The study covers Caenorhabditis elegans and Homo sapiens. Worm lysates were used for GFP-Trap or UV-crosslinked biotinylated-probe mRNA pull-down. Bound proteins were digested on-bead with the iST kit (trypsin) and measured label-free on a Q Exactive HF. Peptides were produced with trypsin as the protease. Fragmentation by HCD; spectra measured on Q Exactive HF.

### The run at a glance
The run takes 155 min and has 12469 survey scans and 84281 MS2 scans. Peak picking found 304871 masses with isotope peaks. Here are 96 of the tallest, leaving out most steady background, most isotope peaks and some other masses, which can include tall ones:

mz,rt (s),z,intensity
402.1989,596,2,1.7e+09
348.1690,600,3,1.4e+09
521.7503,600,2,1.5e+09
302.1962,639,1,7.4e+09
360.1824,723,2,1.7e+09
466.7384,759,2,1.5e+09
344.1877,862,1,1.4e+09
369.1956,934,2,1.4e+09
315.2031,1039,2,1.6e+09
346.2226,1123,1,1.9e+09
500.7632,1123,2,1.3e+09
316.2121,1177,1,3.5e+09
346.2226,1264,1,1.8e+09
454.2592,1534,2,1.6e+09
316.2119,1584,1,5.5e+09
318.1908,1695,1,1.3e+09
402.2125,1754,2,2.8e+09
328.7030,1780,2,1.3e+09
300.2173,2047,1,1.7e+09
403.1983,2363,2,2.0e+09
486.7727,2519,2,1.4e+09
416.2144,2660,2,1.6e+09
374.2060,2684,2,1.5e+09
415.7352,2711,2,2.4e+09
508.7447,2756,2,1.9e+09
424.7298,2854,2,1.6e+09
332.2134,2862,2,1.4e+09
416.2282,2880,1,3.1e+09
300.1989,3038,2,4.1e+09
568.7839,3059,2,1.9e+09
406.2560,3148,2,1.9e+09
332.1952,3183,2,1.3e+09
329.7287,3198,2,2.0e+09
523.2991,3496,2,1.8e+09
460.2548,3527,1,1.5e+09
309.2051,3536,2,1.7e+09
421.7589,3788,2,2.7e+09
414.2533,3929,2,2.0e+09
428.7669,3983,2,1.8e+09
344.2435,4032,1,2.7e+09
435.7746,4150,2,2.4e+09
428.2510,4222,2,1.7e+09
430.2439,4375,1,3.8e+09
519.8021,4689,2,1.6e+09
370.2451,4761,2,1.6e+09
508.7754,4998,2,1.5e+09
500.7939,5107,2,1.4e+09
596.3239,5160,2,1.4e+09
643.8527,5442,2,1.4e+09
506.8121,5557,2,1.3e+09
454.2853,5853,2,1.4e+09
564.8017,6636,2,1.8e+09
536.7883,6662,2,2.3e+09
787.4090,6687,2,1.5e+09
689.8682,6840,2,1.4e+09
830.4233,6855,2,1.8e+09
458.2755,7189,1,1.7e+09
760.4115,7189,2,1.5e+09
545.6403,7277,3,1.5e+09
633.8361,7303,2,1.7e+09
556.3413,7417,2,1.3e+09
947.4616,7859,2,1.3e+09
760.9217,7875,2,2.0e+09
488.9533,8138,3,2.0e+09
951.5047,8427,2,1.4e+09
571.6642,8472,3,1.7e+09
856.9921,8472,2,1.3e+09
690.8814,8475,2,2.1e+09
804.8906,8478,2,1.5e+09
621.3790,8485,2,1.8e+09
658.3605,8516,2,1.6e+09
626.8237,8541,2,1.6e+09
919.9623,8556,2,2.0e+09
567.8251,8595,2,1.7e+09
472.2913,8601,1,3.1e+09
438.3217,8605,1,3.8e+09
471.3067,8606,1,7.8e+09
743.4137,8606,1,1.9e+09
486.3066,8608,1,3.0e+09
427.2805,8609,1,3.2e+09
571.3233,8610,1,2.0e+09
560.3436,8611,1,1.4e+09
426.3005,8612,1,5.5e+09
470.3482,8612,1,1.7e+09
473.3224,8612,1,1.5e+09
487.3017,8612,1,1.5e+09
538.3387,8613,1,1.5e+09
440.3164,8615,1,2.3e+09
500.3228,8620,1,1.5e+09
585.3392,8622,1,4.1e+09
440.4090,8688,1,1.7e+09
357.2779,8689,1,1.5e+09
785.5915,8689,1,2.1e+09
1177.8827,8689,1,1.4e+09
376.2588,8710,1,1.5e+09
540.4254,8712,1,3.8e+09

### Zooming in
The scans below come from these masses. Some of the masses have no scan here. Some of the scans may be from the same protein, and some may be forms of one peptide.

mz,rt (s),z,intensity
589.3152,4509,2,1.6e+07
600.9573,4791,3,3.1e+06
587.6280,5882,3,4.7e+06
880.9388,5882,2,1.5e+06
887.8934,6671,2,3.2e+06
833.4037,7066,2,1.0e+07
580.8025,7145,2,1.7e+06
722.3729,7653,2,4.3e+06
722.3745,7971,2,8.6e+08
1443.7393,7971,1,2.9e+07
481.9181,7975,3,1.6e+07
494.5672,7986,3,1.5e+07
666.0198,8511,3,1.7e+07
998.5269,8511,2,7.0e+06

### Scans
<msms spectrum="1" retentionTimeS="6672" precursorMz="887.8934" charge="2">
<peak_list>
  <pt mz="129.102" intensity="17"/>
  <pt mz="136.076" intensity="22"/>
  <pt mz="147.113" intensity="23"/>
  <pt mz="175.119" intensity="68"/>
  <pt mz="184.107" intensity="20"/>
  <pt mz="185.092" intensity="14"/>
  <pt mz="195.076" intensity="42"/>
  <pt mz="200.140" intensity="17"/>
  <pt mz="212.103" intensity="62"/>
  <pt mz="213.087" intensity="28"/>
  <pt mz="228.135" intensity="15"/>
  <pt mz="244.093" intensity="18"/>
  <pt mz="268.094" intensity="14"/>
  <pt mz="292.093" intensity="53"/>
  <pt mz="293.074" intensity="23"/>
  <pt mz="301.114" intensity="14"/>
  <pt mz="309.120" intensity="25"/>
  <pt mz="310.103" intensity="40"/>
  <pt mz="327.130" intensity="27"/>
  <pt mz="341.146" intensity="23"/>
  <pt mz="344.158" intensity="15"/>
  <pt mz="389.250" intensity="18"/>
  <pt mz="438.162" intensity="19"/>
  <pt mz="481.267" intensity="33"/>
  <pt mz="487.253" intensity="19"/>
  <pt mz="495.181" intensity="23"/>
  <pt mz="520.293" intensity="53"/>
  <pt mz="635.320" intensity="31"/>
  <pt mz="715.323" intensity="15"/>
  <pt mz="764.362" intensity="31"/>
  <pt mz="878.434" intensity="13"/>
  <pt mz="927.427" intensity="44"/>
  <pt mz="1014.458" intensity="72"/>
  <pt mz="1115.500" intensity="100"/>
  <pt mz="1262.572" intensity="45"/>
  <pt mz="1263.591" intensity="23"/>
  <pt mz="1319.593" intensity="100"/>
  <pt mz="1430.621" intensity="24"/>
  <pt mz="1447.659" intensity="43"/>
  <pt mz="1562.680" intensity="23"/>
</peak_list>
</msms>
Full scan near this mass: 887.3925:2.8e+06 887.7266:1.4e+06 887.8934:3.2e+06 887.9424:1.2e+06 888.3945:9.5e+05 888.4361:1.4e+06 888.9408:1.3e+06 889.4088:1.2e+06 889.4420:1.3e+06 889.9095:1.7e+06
Candidates:
  NPDQGFTSYEDMTLR picked at isotope +1, probability 0.99
Protein: Pre-mRNA-splicing factor syf-2 (syf-2, Q09385)
Peaks accounted for: y1+ 175.119, y3+ 389.250, y4+ 520.293, y5+ 635.320, y6+ 764.362, y7+ 927.427, y8+ 1014.458, y9+ 1115.500, y10+ 1262.572, y11+ 1319.593, y12+ 1447.659, y13+ 1562.680, b2+ 212.103, b3+ 327.130, y12-NH3+ 1430.621, y12-H2O++ 715.323, b2-NH3+ 195.076, b3-H2O+ 309.120, b3-NH3+ 310.103, b4-NH3+ 438.162, b5-NH3+ 495.181, a2+ 184.107, internal PD-CO 185.092, internal PD 213.087, internal DQ 244.093, internal DQG 301.114, internal PDQ 341.146, immonium Y 136.076

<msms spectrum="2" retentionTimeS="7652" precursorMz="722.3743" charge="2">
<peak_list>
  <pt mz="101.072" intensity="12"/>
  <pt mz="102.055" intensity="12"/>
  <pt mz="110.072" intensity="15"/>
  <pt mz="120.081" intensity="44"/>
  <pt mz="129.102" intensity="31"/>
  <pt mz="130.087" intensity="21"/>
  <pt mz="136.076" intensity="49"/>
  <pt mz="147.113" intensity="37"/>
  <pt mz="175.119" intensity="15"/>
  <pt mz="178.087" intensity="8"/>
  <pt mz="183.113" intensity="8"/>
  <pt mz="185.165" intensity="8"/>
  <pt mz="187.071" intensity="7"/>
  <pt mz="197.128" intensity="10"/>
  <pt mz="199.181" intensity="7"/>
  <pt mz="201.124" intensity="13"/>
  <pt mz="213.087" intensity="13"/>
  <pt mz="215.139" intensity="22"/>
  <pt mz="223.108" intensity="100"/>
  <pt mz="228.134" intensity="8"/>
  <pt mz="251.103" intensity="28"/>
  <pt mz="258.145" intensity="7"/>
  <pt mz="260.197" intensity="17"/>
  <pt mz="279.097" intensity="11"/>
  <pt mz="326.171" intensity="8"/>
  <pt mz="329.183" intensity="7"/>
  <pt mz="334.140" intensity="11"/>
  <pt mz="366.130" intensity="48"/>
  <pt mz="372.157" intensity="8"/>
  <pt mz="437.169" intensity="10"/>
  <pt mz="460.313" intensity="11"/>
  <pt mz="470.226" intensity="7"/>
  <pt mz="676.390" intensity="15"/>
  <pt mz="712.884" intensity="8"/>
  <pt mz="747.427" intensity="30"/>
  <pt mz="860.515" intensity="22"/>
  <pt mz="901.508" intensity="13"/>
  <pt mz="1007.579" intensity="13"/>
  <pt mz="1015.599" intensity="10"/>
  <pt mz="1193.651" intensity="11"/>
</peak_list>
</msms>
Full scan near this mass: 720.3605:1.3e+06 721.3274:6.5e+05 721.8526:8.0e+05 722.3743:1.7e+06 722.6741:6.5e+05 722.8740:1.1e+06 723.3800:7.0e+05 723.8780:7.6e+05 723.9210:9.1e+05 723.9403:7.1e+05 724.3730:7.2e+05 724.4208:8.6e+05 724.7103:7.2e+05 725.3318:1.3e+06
Candidates:
  SYDAFIASESLIK, probability 0.99
Protein: Large ribosomal subunit protein uL1 (rpl-10a, Q9N4I4)
Peaks accounted for: y1+ 147.113, y2+ 260.197, y4+ 460.313, y6+ 676.390, y7+ 747.427, y8+ 860.515, y9+ 1007.579, y11+ 1193.651, b2+ 251.103, b3+ 366.130, b4+ 437.169, y1-H2O+ 129.102, y1-NH3+ 130.087, a2+ 223.108, internal SL-H2O 183.113, internal DA 187.071, internal SL 201.124, internal YD 279.097, internal DAF 334.140, immonium E 102.055, immonium F 120.081, immonium Y 136.076

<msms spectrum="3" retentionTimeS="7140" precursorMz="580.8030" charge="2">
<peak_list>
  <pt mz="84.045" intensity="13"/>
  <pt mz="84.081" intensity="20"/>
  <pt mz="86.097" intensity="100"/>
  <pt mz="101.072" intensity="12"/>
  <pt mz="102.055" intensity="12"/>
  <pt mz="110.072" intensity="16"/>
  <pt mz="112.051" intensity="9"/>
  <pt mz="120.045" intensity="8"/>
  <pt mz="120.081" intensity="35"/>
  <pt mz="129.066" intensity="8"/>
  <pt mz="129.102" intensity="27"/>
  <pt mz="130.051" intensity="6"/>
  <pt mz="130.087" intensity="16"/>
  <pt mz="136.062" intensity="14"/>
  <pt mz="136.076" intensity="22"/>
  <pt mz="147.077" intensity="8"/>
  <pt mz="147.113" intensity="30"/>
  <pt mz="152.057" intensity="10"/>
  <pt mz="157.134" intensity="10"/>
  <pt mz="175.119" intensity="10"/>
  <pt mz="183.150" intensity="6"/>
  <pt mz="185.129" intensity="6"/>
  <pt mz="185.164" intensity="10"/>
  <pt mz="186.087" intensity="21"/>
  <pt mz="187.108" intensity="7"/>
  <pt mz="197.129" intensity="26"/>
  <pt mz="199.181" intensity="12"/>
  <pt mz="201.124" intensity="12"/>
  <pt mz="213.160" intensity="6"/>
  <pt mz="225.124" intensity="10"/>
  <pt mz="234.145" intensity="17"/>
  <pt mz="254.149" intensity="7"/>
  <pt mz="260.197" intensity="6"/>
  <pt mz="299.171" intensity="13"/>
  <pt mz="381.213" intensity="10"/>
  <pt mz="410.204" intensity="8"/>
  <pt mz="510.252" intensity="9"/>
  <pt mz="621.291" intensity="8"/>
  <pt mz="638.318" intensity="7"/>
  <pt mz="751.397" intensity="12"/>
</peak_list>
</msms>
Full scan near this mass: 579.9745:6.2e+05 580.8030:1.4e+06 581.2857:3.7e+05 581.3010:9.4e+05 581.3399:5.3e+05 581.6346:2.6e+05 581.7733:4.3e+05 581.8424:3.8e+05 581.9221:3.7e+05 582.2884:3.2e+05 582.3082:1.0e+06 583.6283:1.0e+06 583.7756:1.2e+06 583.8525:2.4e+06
Candidates:
  [Gln->pyro-Glu]-QIGQLQEFSK, probability 0.99
Protein: Putative syntaxin-5 (syx-5, Q20797)
Peaks accounted for: y1+ 147.113, y2+ 234.145, y3+ 381.213, y4+ 510.252, y5+ 638.318, y6+ 751.397, b2+ 225.124, b4+ 410.204, y1-H2O+ 129.102, y1-NH3+ 130.087, y5-NH3+ 621.291, a1+ 84.045, a2+ 197.129, a3+ 254.149, internal GQ 186.087, internal IGQ 299.171, immonium K-NH3 84.081, immonium L/I 86.097, immonium Q 101.072, immonium E 102.055, immonium F 120.081

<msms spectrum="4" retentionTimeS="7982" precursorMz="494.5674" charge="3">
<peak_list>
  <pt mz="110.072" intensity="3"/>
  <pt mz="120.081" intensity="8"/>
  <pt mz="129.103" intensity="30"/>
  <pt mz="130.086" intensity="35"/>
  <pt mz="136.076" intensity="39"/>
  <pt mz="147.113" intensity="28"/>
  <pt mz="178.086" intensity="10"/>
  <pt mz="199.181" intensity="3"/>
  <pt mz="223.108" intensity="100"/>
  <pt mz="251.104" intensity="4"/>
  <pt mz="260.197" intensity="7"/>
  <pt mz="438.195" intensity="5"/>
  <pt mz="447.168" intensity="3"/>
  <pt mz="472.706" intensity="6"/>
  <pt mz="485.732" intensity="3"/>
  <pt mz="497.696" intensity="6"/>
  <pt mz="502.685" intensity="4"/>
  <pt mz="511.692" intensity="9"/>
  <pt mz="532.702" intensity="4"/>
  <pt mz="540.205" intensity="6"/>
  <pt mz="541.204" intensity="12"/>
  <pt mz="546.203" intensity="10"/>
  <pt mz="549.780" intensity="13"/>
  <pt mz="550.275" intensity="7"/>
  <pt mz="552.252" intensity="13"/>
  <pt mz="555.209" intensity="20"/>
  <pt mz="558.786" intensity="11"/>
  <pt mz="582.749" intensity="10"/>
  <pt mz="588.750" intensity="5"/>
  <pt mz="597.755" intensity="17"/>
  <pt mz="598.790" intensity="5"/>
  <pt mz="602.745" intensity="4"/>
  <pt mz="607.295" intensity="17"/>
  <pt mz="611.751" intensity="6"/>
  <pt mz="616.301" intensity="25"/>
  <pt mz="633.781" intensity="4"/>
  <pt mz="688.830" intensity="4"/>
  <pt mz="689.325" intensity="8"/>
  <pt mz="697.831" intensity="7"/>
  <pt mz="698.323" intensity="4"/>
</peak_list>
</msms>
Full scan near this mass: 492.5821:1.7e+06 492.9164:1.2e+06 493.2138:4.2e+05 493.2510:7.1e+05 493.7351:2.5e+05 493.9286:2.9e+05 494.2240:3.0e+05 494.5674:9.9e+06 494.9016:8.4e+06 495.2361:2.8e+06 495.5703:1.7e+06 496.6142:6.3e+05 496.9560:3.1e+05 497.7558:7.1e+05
Candidates:
  SYDAFIASESLIK with a calcium ion in place of two protons (+37.947 Da) (unlocalised), probability 0.40
Protein: Large ribosomal subunit protein uL1 (rpl-10a, Q9N4I4), if the peptide is right
Peaks accounted for: y1+ 147.113, y2+ 260.197, y10++ 558.786, y11++ 616.301, y12++ 697.831, b2+ 251.104, y1-H2O+ 129.103, y1-NH3+ 130.086, y10-H2O++ 549.780, y10-NH3++ 550.275, y11-H2O++ 607.295, y12-H2O++ 688.830, y12-NH3++ 689.325, a2+ 223.108, immonium F 120.081, immonium Y 136.076

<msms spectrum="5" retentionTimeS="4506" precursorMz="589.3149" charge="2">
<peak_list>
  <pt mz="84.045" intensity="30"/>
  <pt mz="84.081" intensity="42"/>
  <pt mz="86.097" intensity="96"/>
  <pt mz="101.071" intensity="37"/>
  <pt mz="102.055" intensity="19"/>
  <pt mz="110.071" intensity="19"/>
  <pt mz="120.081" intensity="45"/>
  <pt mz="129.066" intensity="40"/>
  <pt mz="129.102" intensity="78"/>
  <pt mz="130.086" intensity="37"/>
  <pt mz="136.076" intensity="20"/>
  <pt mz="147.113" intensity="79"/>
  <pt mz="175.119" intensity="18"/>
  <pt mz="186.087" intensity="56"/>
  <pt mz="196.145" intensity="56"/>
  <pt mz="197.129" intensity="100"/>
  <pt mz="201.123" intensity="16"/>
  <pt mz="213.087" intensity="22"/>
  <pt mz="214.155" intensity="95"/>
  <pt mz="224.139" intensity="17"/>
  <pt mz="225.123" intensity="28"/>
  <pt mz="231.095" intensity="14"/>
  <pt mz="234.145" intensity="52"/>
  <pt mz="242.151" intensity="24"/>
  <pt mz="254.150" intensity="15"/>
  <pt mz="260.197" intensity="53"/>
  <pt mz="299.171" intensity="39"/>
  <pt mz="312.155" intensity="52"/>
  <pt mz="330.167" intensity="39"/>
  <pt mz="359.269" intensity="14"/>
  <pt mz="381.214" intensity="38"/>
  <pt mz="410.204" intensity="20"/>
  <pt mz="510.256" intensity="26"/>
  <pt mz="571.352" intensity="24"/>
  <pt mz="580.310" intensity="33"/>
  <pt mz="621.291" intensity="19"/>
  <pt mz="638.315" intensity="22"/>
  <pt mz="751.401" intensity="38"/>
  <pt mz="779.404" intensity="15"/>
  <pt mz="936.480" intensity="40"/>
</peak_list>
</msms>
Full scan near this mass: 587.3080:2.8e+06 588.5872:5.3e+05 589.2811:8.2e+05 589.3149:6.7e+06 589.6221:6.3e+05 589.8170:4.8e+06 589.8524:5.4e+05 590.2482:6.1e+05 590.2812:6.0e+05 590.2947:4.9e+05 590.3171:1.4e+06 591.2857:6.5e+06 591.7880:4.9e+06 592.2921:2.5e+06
Relative to scan 3, this peptide measures about 17.02 Da heavier. Recurring here: scan 3's y1+, y2+, y3+, y4+, y5+ and y6+. Moved by the same mass: that scan's b2+ to 242.151.
Candidates:
  QIGQLQEFSK, probability 0.99
Protein: Putative syntaxin-5 (syx-5, Q20797)
Peaks accounted for: y1+ 147.113, y2+ 234.145, y3+ 381.214, y4+ 510.256, y5+ 638.315, y6+ 751.401, y8+ 936.480, b2+ 242.151, b3+ 299.171, y1-H2O+ 129.102, y1-NH3+ 130.086, y5-NH3+ 621.291, b2-H2O+ 224.139, b2-NH3+ 225.123, b4-NH3+ 410.204, b7-H2O+ 779.404, a1+ 101.071, a2+ 214.155, precursor-H2O++ 580.310, internal GQ 186.087, immonium E-H2O 84.045, immonium K-NH3 84.081, immonium L/I 86.097, immonium E 102.055, immonium F 120.081

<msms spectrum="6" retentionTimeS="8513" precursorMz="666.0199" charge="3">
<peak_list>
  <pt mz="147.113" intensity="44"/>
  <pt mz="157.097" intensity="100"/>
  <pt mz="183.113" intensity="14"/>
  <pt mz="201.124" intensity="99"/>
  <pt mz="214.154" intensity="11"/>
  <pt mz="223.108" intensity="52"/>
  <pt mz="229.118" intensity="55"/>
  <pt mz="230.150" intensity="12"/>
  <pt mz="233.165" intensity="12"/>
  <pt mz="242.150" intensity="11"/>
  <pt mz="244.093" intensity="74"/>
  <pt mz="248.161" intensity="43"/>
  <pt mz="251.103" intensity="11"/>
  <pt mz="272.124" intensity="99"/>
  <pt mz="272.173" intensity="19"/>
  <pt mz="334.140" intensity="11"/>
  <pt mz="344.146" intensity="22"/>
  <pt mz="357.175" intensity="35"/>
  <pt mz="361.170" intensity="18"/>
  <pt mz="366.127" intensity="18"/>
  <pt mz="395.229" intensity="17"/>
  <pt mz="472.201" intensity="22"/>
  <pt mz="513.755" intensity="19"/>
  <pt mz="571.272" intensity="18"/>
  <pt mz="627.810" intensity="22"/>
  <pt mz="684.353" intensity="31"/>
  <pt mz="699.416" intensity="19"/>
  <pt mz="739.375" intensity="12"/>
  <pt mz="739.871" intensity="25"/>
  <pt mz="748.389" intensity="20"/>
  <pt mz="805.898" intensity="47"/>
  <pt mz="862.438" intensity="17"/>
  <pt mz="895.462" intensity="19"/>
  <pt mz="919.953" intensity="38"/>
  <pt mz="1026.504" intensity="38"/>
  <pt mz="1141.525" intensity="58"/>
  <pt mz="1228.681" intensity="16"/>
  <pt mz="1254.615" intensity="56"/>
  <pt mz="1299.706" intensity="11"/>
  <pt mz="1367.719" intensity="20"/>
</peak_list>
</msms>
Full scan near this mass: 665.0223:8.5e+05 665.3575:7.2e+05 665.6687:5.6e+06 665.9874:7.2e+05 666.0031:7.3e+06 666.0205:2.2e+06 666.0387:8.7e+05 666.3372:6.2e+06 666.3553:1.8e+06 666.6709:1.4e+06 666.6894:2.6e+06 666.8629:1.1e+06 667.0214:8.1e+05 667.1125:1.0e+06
Candidates:
  SYDAFIASESLIK[Carboxymethyl]QIPR, probability 0.40
Protein: Large ribosomal subunit protein uL1 (rpl-10a, Q9N4I4), if the peptide is right
Peaks accounted for: y2+ 272.173, y5+ 699.416, y10+ 1228.681, y11+ 1299.706, b2+ 251.103, b3+ 366.127, a2+ 223.108

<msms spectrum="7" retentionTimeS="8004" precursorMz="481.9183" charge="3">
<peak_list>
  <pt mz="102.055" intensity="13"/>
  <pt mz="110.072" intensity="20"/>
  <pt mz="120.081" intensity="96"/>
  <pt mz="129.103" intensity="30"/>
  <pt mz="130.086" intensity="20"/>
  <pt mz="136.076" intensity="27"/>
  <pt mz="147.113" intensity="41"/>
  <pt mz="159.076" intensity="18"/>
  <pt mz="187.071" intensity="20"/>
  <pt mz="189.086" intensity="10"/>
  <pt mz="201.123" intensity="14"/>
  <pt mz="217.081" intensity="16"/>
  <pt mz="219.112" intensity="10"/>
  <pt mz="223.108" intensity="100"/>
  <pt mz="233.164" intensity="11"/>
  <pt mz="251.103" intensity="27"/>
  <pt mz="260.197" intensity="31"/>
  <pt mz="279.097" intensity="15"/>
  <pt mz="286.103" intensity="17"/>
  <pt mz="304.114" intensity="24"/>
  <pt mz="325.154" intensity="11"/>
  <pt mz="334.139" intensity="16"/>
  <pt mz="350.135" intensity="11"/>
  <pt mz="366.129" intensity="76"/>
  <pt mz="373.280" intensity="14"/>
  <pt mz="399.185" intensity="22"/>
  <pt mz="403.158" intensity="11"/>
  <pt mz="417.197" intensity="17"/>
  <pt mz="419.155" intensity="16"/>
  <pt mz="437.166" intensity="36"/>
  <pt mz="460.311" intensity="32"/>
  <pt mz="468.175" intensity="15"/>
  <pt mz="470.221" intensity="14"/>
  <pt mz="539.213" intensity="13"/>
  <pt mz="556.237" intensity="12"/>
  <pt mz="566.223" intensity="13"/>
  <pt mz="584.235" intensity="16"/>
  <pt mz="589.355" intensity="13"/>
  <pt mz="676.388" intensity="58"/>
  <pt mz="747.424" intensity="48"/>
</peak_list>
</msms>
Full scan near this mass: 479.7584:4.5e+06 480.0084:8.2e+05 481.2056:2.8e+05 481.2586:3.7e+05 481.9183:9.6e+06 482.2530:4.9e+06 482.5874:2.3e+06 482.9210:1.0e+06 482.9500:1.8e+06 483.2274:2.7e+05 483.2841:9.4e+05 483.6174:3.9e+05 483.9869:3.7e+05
The same neutral mass as scan 2, in a different charge state, but 6 min later. Recurring here: scan 2's b2+, b3+, b4+, y1+, y2+, y4+, y6+ and y7+.
Candidates:
  SYDAFIASESLIK, probability 0.99
Protein: Large ribosomal subunit protein uL1 (rpl-10a, Q9N4I4)
Peaks accounted for: y1+ 147.113, y2+ 260.197, y3+ 373.280, y4+ 460.311, y5+ 589.355, y6+ 676.388, y7+ 747.424, b2+ 251.103, b3+ 366.129, b4+ 437.166, b5+ 584.235, y1-H2O+ 129.103, y1-NH3+ 130.086, b4-H2O+ 419.155, b5-H2O+ 566.223, a2+ 223.108, a5+ 556.237, internal AS 159.076, internal DA 187.071, internal SE-CO 189.086, internal SL 201.123, internal SE 217.081, internal AF 219.112, internal YD 279.097, internal SES-H2O 286.103, internal SES 304.114, internal DAF 334.139, internal YDA 350.135, internal SESL 417.197, immonium E 102.055, immonium F 120.081, immonium Y 136.076

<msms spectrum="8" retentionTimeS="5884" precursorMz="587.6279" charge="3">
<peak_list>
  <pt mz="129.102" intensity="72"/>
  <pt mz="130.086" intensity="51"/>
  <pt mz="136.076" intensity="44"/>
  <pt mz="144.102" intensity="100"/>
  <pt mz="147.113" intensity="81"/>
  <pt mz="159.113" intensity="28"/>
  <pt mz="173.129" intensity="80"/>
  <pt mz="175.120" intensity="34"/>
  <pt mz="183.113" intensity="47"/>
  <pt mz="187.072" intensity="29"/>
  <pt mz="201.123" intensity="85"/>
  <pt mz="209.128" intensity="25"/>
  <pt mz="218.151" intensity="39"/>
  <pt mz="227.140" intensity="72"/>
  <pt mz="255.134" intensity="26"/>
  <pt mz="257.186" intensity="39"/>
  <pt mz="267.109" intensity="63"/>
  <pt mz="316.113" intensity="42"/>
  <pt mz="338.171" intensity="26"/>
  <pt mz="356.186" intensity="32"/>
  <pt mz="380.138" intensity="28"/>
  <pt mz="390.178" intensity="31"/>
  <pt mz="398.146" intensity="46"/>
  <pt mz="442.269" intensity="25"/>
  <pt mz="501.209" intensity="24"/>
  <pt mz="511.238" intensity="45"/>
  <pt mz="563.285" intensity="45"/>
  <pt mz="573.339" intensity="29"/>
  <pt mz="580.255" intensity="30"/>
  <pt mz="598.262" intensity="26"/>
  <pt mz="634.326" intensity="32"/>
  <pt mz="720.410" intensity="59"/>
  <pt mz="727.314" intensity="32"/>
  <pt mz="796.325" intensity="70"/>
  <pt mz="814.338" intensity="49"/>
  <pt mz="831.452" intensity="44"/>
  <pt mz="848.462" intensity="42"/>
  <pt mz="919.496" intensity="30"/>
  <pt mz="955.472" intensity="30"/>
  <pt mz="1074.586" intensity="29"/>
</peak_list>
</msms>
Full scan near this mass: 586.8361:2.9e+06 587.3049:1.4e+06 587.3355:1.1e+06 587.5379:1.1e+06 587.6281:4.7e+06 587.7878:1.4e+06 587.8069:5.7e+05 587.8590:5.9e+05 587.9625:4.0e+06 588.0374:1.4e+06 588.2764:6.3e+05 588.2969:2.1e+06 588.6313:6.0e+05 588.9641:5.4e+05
Candidates:
  HEMLSESVQFNQLAK, probability 0.99
Protein: Putative syntaxin-5 (syx-5, Q20797)
Peaks accounted for: y1+ 147.113, y2+ 218.151, y5+ 573.339, y6+ 720.410, y7+ 848.462, b2+ 267.109, b3+ 398.146, b4+ 511.238, b5+ 598.262, b6+ 727.314, b7+ 814.338, y1-H2O+ 129.102, y1-NH3+ 130.086, y2-NH3+ 201.123, y4-NH3+ 442.269, y7-NH3+ 831.452, b3-H2O+ 380.138, b5-H2O+ 580.255, b7-H2O+ 796.325, internal QFN 390.178

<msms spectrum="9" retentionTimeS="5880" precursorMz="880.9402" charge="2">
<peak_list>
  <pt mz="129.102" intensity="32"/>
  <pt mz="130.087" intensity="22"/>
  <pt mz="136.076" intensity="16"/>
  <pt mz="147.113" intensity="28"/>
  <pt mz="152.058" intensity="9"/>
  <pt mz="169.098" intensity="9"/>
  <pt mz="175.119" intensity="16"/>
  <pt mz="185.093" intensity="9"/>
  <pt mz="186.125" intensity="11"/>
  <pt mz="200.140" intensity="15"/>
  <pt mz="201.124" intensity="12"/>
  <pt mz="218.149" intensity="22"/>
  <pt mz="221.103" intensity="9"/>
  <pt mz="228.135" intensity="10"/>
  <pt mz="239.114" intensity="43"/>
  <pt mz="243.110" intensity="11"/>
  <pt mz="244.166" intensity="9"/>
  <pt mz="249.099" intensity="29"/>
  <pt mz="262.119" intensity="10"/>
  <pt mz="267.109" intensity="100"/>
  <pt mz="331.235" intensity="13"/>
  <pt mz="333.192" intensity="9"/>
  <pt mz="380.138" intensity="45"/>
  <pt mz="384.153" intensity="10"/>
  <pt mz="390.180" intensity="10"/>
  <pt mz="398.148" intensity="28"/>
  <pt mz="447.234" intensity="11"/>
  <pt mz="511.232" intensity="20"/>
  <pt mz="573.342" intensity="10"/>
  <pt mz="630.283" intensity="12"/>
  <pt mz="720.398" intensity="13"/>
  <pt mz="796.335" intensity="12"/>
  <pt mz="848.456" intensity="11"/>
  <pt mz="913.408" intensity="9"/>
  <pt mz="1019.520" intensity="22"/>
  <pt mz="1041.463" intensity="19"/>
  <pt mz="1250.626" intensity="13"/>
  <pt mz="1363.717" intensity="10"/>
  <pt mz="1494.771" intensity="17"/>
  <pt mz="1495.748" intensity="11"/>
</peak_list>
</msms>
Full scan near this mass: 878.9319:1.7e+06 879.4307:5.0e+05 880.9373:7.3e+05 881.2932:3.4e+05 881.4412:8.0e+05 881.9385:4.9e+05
Same neutral mass as scan 8, in a different charge state and at about the same time. The peaks in common include that scan's b2+, b3+, b4+, y1+, y2+, y5+, y6+ and y7+.
Candidates:
  HEMLSESVQFNQLAK, probability 0.99
Protein: Putative syntaxin-5 (syx-5, Q20797)
Peaks accounted for: y1+ 147.113, y2+ 218.149, y3+ 331.235, y5+ 573.342, y6+ 720.398, y7+ 848.456, y11+ 1250.626, y12+ 1363.717, y13+ 1494.771, b2+ 267.109, b3+ 398.148, b4+ 511.232, b8+ 913.408, b9+ 1041.463, y1-H2O+ 129.102, y1-NH3+ 130.087, y2-H2O+ 200.140, y2-NH3+ 201.124, b2-H2O+ 249.099, b3-H2O+ 380.138, b7-H2O+ 796.335, a2+ 239.114, internal VQ 228.135, internal NQ 243.110, internal FN 262.119

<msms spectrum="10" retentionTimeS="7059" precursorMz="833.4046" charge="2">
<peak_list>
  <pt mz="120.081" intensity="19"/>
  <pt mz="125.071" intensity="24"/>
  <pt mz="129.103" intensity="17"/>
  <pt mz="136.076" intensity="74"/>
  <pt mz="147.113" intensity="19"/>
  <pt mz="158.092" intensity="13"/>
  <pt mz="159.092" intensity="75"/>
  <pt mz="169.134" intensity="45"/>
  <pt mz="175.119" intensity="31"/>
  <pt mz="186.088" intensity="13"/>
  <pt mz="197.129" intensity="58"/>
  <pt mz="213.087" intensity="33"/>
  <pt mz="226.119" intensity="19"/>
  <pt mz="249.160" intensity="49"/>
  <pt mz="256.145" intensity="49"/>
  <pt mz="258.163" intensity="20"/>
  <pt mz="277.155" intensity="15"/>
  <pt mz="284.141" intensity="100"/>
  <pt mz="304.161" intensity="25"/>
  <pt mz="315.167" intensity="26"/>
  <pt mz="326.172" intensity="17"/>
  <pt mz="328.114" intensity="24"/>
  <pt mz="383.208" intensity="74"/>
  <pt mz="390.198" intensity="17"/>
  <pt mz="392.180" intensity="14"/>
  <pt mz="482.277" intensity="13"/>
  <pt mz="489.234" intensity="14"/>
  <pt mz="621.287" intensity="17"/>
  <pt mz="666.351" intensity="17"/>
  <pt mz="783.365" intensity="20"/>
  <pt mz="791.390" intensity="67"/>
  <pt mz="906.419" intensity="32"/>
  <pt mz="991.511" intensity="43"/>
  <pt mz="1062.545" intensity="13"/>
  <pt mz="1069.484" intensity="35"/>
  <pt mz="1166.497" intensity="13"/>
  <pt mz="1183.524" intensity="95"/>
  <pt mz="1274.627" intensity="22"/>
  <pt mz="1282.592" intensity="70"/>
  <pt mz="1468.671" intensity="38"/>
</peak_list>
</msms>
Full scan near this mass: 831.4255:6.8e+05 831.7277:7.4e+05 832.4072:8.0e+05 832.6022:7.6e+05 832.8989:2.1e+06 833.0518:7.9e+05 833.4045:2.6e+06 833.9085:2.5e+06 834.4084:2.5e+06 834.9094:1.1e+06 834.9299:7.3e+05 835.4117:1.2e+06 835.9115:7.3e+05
Candidates:
  LYDPDAPIDYINEK, probability 0.98
Protein: Pre-mRNA-splicing factor syf-2 (syf-2, Q09385)
Peaks accounted for: y1+ 147.113, y3+ 390.198, y5+ 666.351, y8+ 991.511, y9+ 1062.545, y11+ 1274.627, b2+ 277.155, b3+ 392.180, b4+ 489.234, y1-H2O+ 129.103, a2+ 249.160, internal PID 326.172, internal DPD 328.114, immonium Y 136.076
Likely also present: VPWVNYDGLTSEER [z=2] - y1+ 175.119, b2+ 197.129, y2+ 304.161, b3+ 383.208, b4+ 482.277, y5+ 621.287, y7+ 791.390, y8+ 906.419, y9+ 1069.484, y10+ 1183.524, y11+ 1282.592, y12+ 1468.671

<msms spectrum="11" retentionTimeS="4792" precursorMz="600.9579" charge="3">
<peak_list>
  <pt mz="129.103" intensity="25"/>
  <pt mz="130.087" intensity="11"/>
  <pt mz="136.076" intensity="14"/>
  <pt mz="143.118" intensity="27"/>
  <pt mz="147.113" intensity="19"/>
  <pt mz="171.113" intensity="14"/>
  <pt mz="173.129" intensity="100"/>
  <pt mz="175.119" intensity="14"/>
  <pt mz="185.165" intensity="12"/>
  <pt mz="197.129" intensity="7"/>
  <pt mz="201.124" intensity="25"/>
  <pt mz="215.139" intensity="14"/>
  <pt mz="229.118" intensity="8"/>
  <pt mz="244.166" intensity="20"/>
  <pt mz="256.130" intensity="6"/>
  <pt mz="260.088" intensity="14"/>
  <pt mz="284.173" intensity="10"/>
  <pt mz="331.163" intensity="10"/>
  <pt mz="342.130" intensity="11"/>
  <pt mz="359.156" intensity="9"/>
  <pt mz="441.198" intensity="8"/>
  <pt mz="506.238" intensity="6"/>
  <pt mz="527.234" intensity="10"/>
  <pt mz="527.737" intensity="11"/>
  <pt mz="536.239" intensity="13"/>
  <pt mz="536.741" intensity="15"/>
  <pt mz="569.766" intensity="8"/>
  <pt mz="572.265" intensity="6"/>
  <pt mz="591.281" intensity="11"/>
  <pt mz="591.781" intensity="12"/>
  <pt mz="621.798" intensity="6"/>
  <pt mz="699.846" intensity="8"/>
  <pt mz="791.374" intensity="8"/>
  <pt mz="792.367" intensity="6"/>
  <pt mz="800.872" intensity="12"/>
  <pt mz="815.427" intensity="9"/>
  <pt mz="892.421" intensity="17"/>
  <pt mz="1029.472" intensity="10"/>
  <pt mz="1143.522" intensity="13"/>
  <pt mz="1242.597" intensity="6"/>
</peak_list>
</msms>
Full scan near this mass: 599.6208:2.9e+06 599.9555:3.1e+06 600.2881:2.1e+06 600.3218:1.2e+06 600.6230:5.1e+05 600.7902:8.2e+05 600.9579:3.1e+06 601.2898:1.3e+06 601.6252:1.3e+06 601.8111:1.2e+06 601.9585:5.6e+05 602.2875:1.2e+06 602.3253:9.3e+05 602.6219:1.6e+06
Candidates:
  SISDGVVNHTEMENLR, probability 0.99
Protein: Stromal interaction molecule 1 (stim-1, G5EF60)
Peaks accounted for: y1+ 175.119, y6+ 791.374, y7+ 892.421, y8+ 1029.472, y9+ 1143.522, y9++ 572.265, y10+ 1242.597, y10++ 621.798, y12++ 699.846, y14++ 800.872, b2+ 201.124, y8-H2O++ 506.238, y14-NH3++ 792.367, a2+ 173.129, internal SDG 260.088, internal SDGV 359.156

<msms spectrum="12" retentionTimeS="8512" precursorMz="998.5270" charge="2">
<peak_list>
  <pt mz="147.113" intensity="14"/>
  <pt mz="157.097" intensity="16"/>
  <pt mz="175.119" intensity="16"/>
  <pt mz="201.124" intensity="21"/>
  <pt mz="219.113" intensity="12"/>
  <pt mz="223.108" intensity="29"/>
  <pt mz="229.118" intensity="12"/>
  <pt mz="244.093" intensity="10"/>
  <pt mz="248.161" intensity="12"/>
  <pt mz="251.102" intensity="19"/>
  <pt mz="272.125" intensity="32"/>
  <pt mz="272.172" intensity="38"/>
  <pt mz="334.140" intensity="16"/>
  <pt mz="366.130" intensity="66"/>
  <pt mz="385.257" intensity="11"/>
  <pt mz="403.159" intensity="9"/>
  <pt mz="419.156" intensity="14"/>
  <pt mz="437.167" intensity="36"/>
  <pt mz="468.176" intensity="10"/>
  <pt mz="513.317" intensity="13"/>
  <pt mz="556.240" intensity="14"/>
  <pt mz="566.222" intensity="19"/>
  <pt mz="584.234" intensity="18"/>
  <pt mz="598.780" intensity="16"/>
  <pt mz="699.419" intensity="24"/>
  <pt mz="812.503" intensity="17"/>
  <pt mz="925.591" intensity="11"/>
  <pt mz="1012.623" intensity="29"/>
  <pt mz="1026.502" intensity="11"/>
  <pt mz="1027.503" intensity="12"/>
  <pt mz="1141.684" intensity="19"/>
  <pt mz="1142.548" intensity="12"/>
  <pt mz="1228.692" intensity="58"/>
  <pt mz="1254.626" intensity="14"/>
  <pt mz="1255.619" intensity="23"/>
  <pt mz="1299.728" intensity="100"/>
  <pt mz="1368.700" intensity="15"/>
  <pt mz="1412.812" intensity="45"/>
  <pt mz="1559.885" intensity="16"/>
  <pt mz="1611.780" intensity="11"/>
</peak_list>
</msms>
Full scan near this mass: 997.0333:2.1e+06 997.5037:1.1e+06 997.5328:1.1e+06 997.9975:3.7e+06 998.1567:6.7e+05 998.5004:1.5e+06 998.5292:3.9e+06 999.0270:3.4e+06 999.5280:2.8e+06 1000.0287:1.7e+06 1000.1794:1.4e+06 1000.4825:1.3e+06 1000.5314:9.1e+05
Against scan 2, this peptide measures about 552.31 Da heavier. Shared peaks include that scan's b2+, b3+ and b4+. Shifted by that mass: that scan's y1+ to 699.419 (y5+ here), y2+ to 812.503 (y6+ here), y4+ to 1012.623 (y8+ here), y6+ to 1228.692 (y10+ here), y7+ to 1299.728 (y11+ here).
Candidates:
  SYDAFIASESLIK[Carboxymethyl]QIPR, probability 0.75
Protein: Large ribosomal subunit protein uL1 (rpl-10a, Q9N4I4), if the peptide is right
Peaks accounted for: y1+ 175.119, y2+ 272.172, y3+ 385.257, y4+ 513.317, y5+ 699.419, y6+ 812.503, y7+ 925.591, y8+ 1012.623, y10+ 1228.692, y11+ 1299.728, y12+ 1412.812, y13+ 1559.885, b2+ 251.102, b3+ 366.130, b4+ 437.167, b5+ 584.234, b14+ 1611.780, b4-H2O+ 419.156, b5-H2O+ 566.222, a2+ 223.108, a5+ 556.240, internal SL 201.124, internal AF 219.113, internal DAF 334.140

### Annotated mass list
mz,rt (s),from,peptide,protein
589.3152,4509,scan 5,QIGQLQEFSK,syx-5
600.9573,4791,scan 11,SISDGVVNHTEMENLR,stim-1
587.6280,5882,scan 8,HEMLSESVQFNQLAK,syx-5
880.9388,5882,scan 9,HEMLSESVQFNQLAK,syx-5
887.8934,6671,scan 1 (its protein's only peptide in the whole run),NPDQGFTSYEDMTLR picked at isotope +1,syf-2 (rests on one peptide)
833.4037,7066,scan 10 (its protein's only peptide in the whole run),LYDPDAPIDYINEK,syf-2 (rests on one peptide)
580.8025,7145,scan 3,[Gln->pyro-Glu]-QIGQLQEFSK,syx-5
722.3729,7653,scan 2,SYDAFIASESLIK,rpl-10a
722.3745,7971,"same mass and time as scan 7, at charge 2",SYDAFIASESLIK,rpl-10a
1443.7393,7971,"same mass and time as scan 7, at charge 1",SYDAFIASESLIK,rpl-10a
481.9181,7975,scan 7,SYDAFIASESLIK,rpl-10a
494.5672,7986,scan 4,"SYDAFIASESLIK and a calcium ion in place of two protons (+37.947 Da), position not fixed by the fragments (only a guess)","rpl-10a, if the peptide is right"
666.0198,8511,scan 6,SYDAFIASESLIK[Carboxymethyl]QIPR (only a guess),"rpl-10a, if the peptide is right"
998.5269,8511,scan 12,SYDAFIASESLIK[Carboxymethyl]QIPR (uncertain),"rpl-10a, if the peptide is right"

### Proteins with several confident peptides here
- Scans 1 and 10: 2 peptides of Pre-mRNA-splicing factor syf-2 (syf-2, Q09385). These scans cover residues 109-123 and 192-205 of its 234 residues.
- Scans 3, 5, 8 and 9: 2 peptides of Putative syntaxin-5 (syx-5, Q20797). These scans cover residues 138-152 and 201-210 of its 413 residues.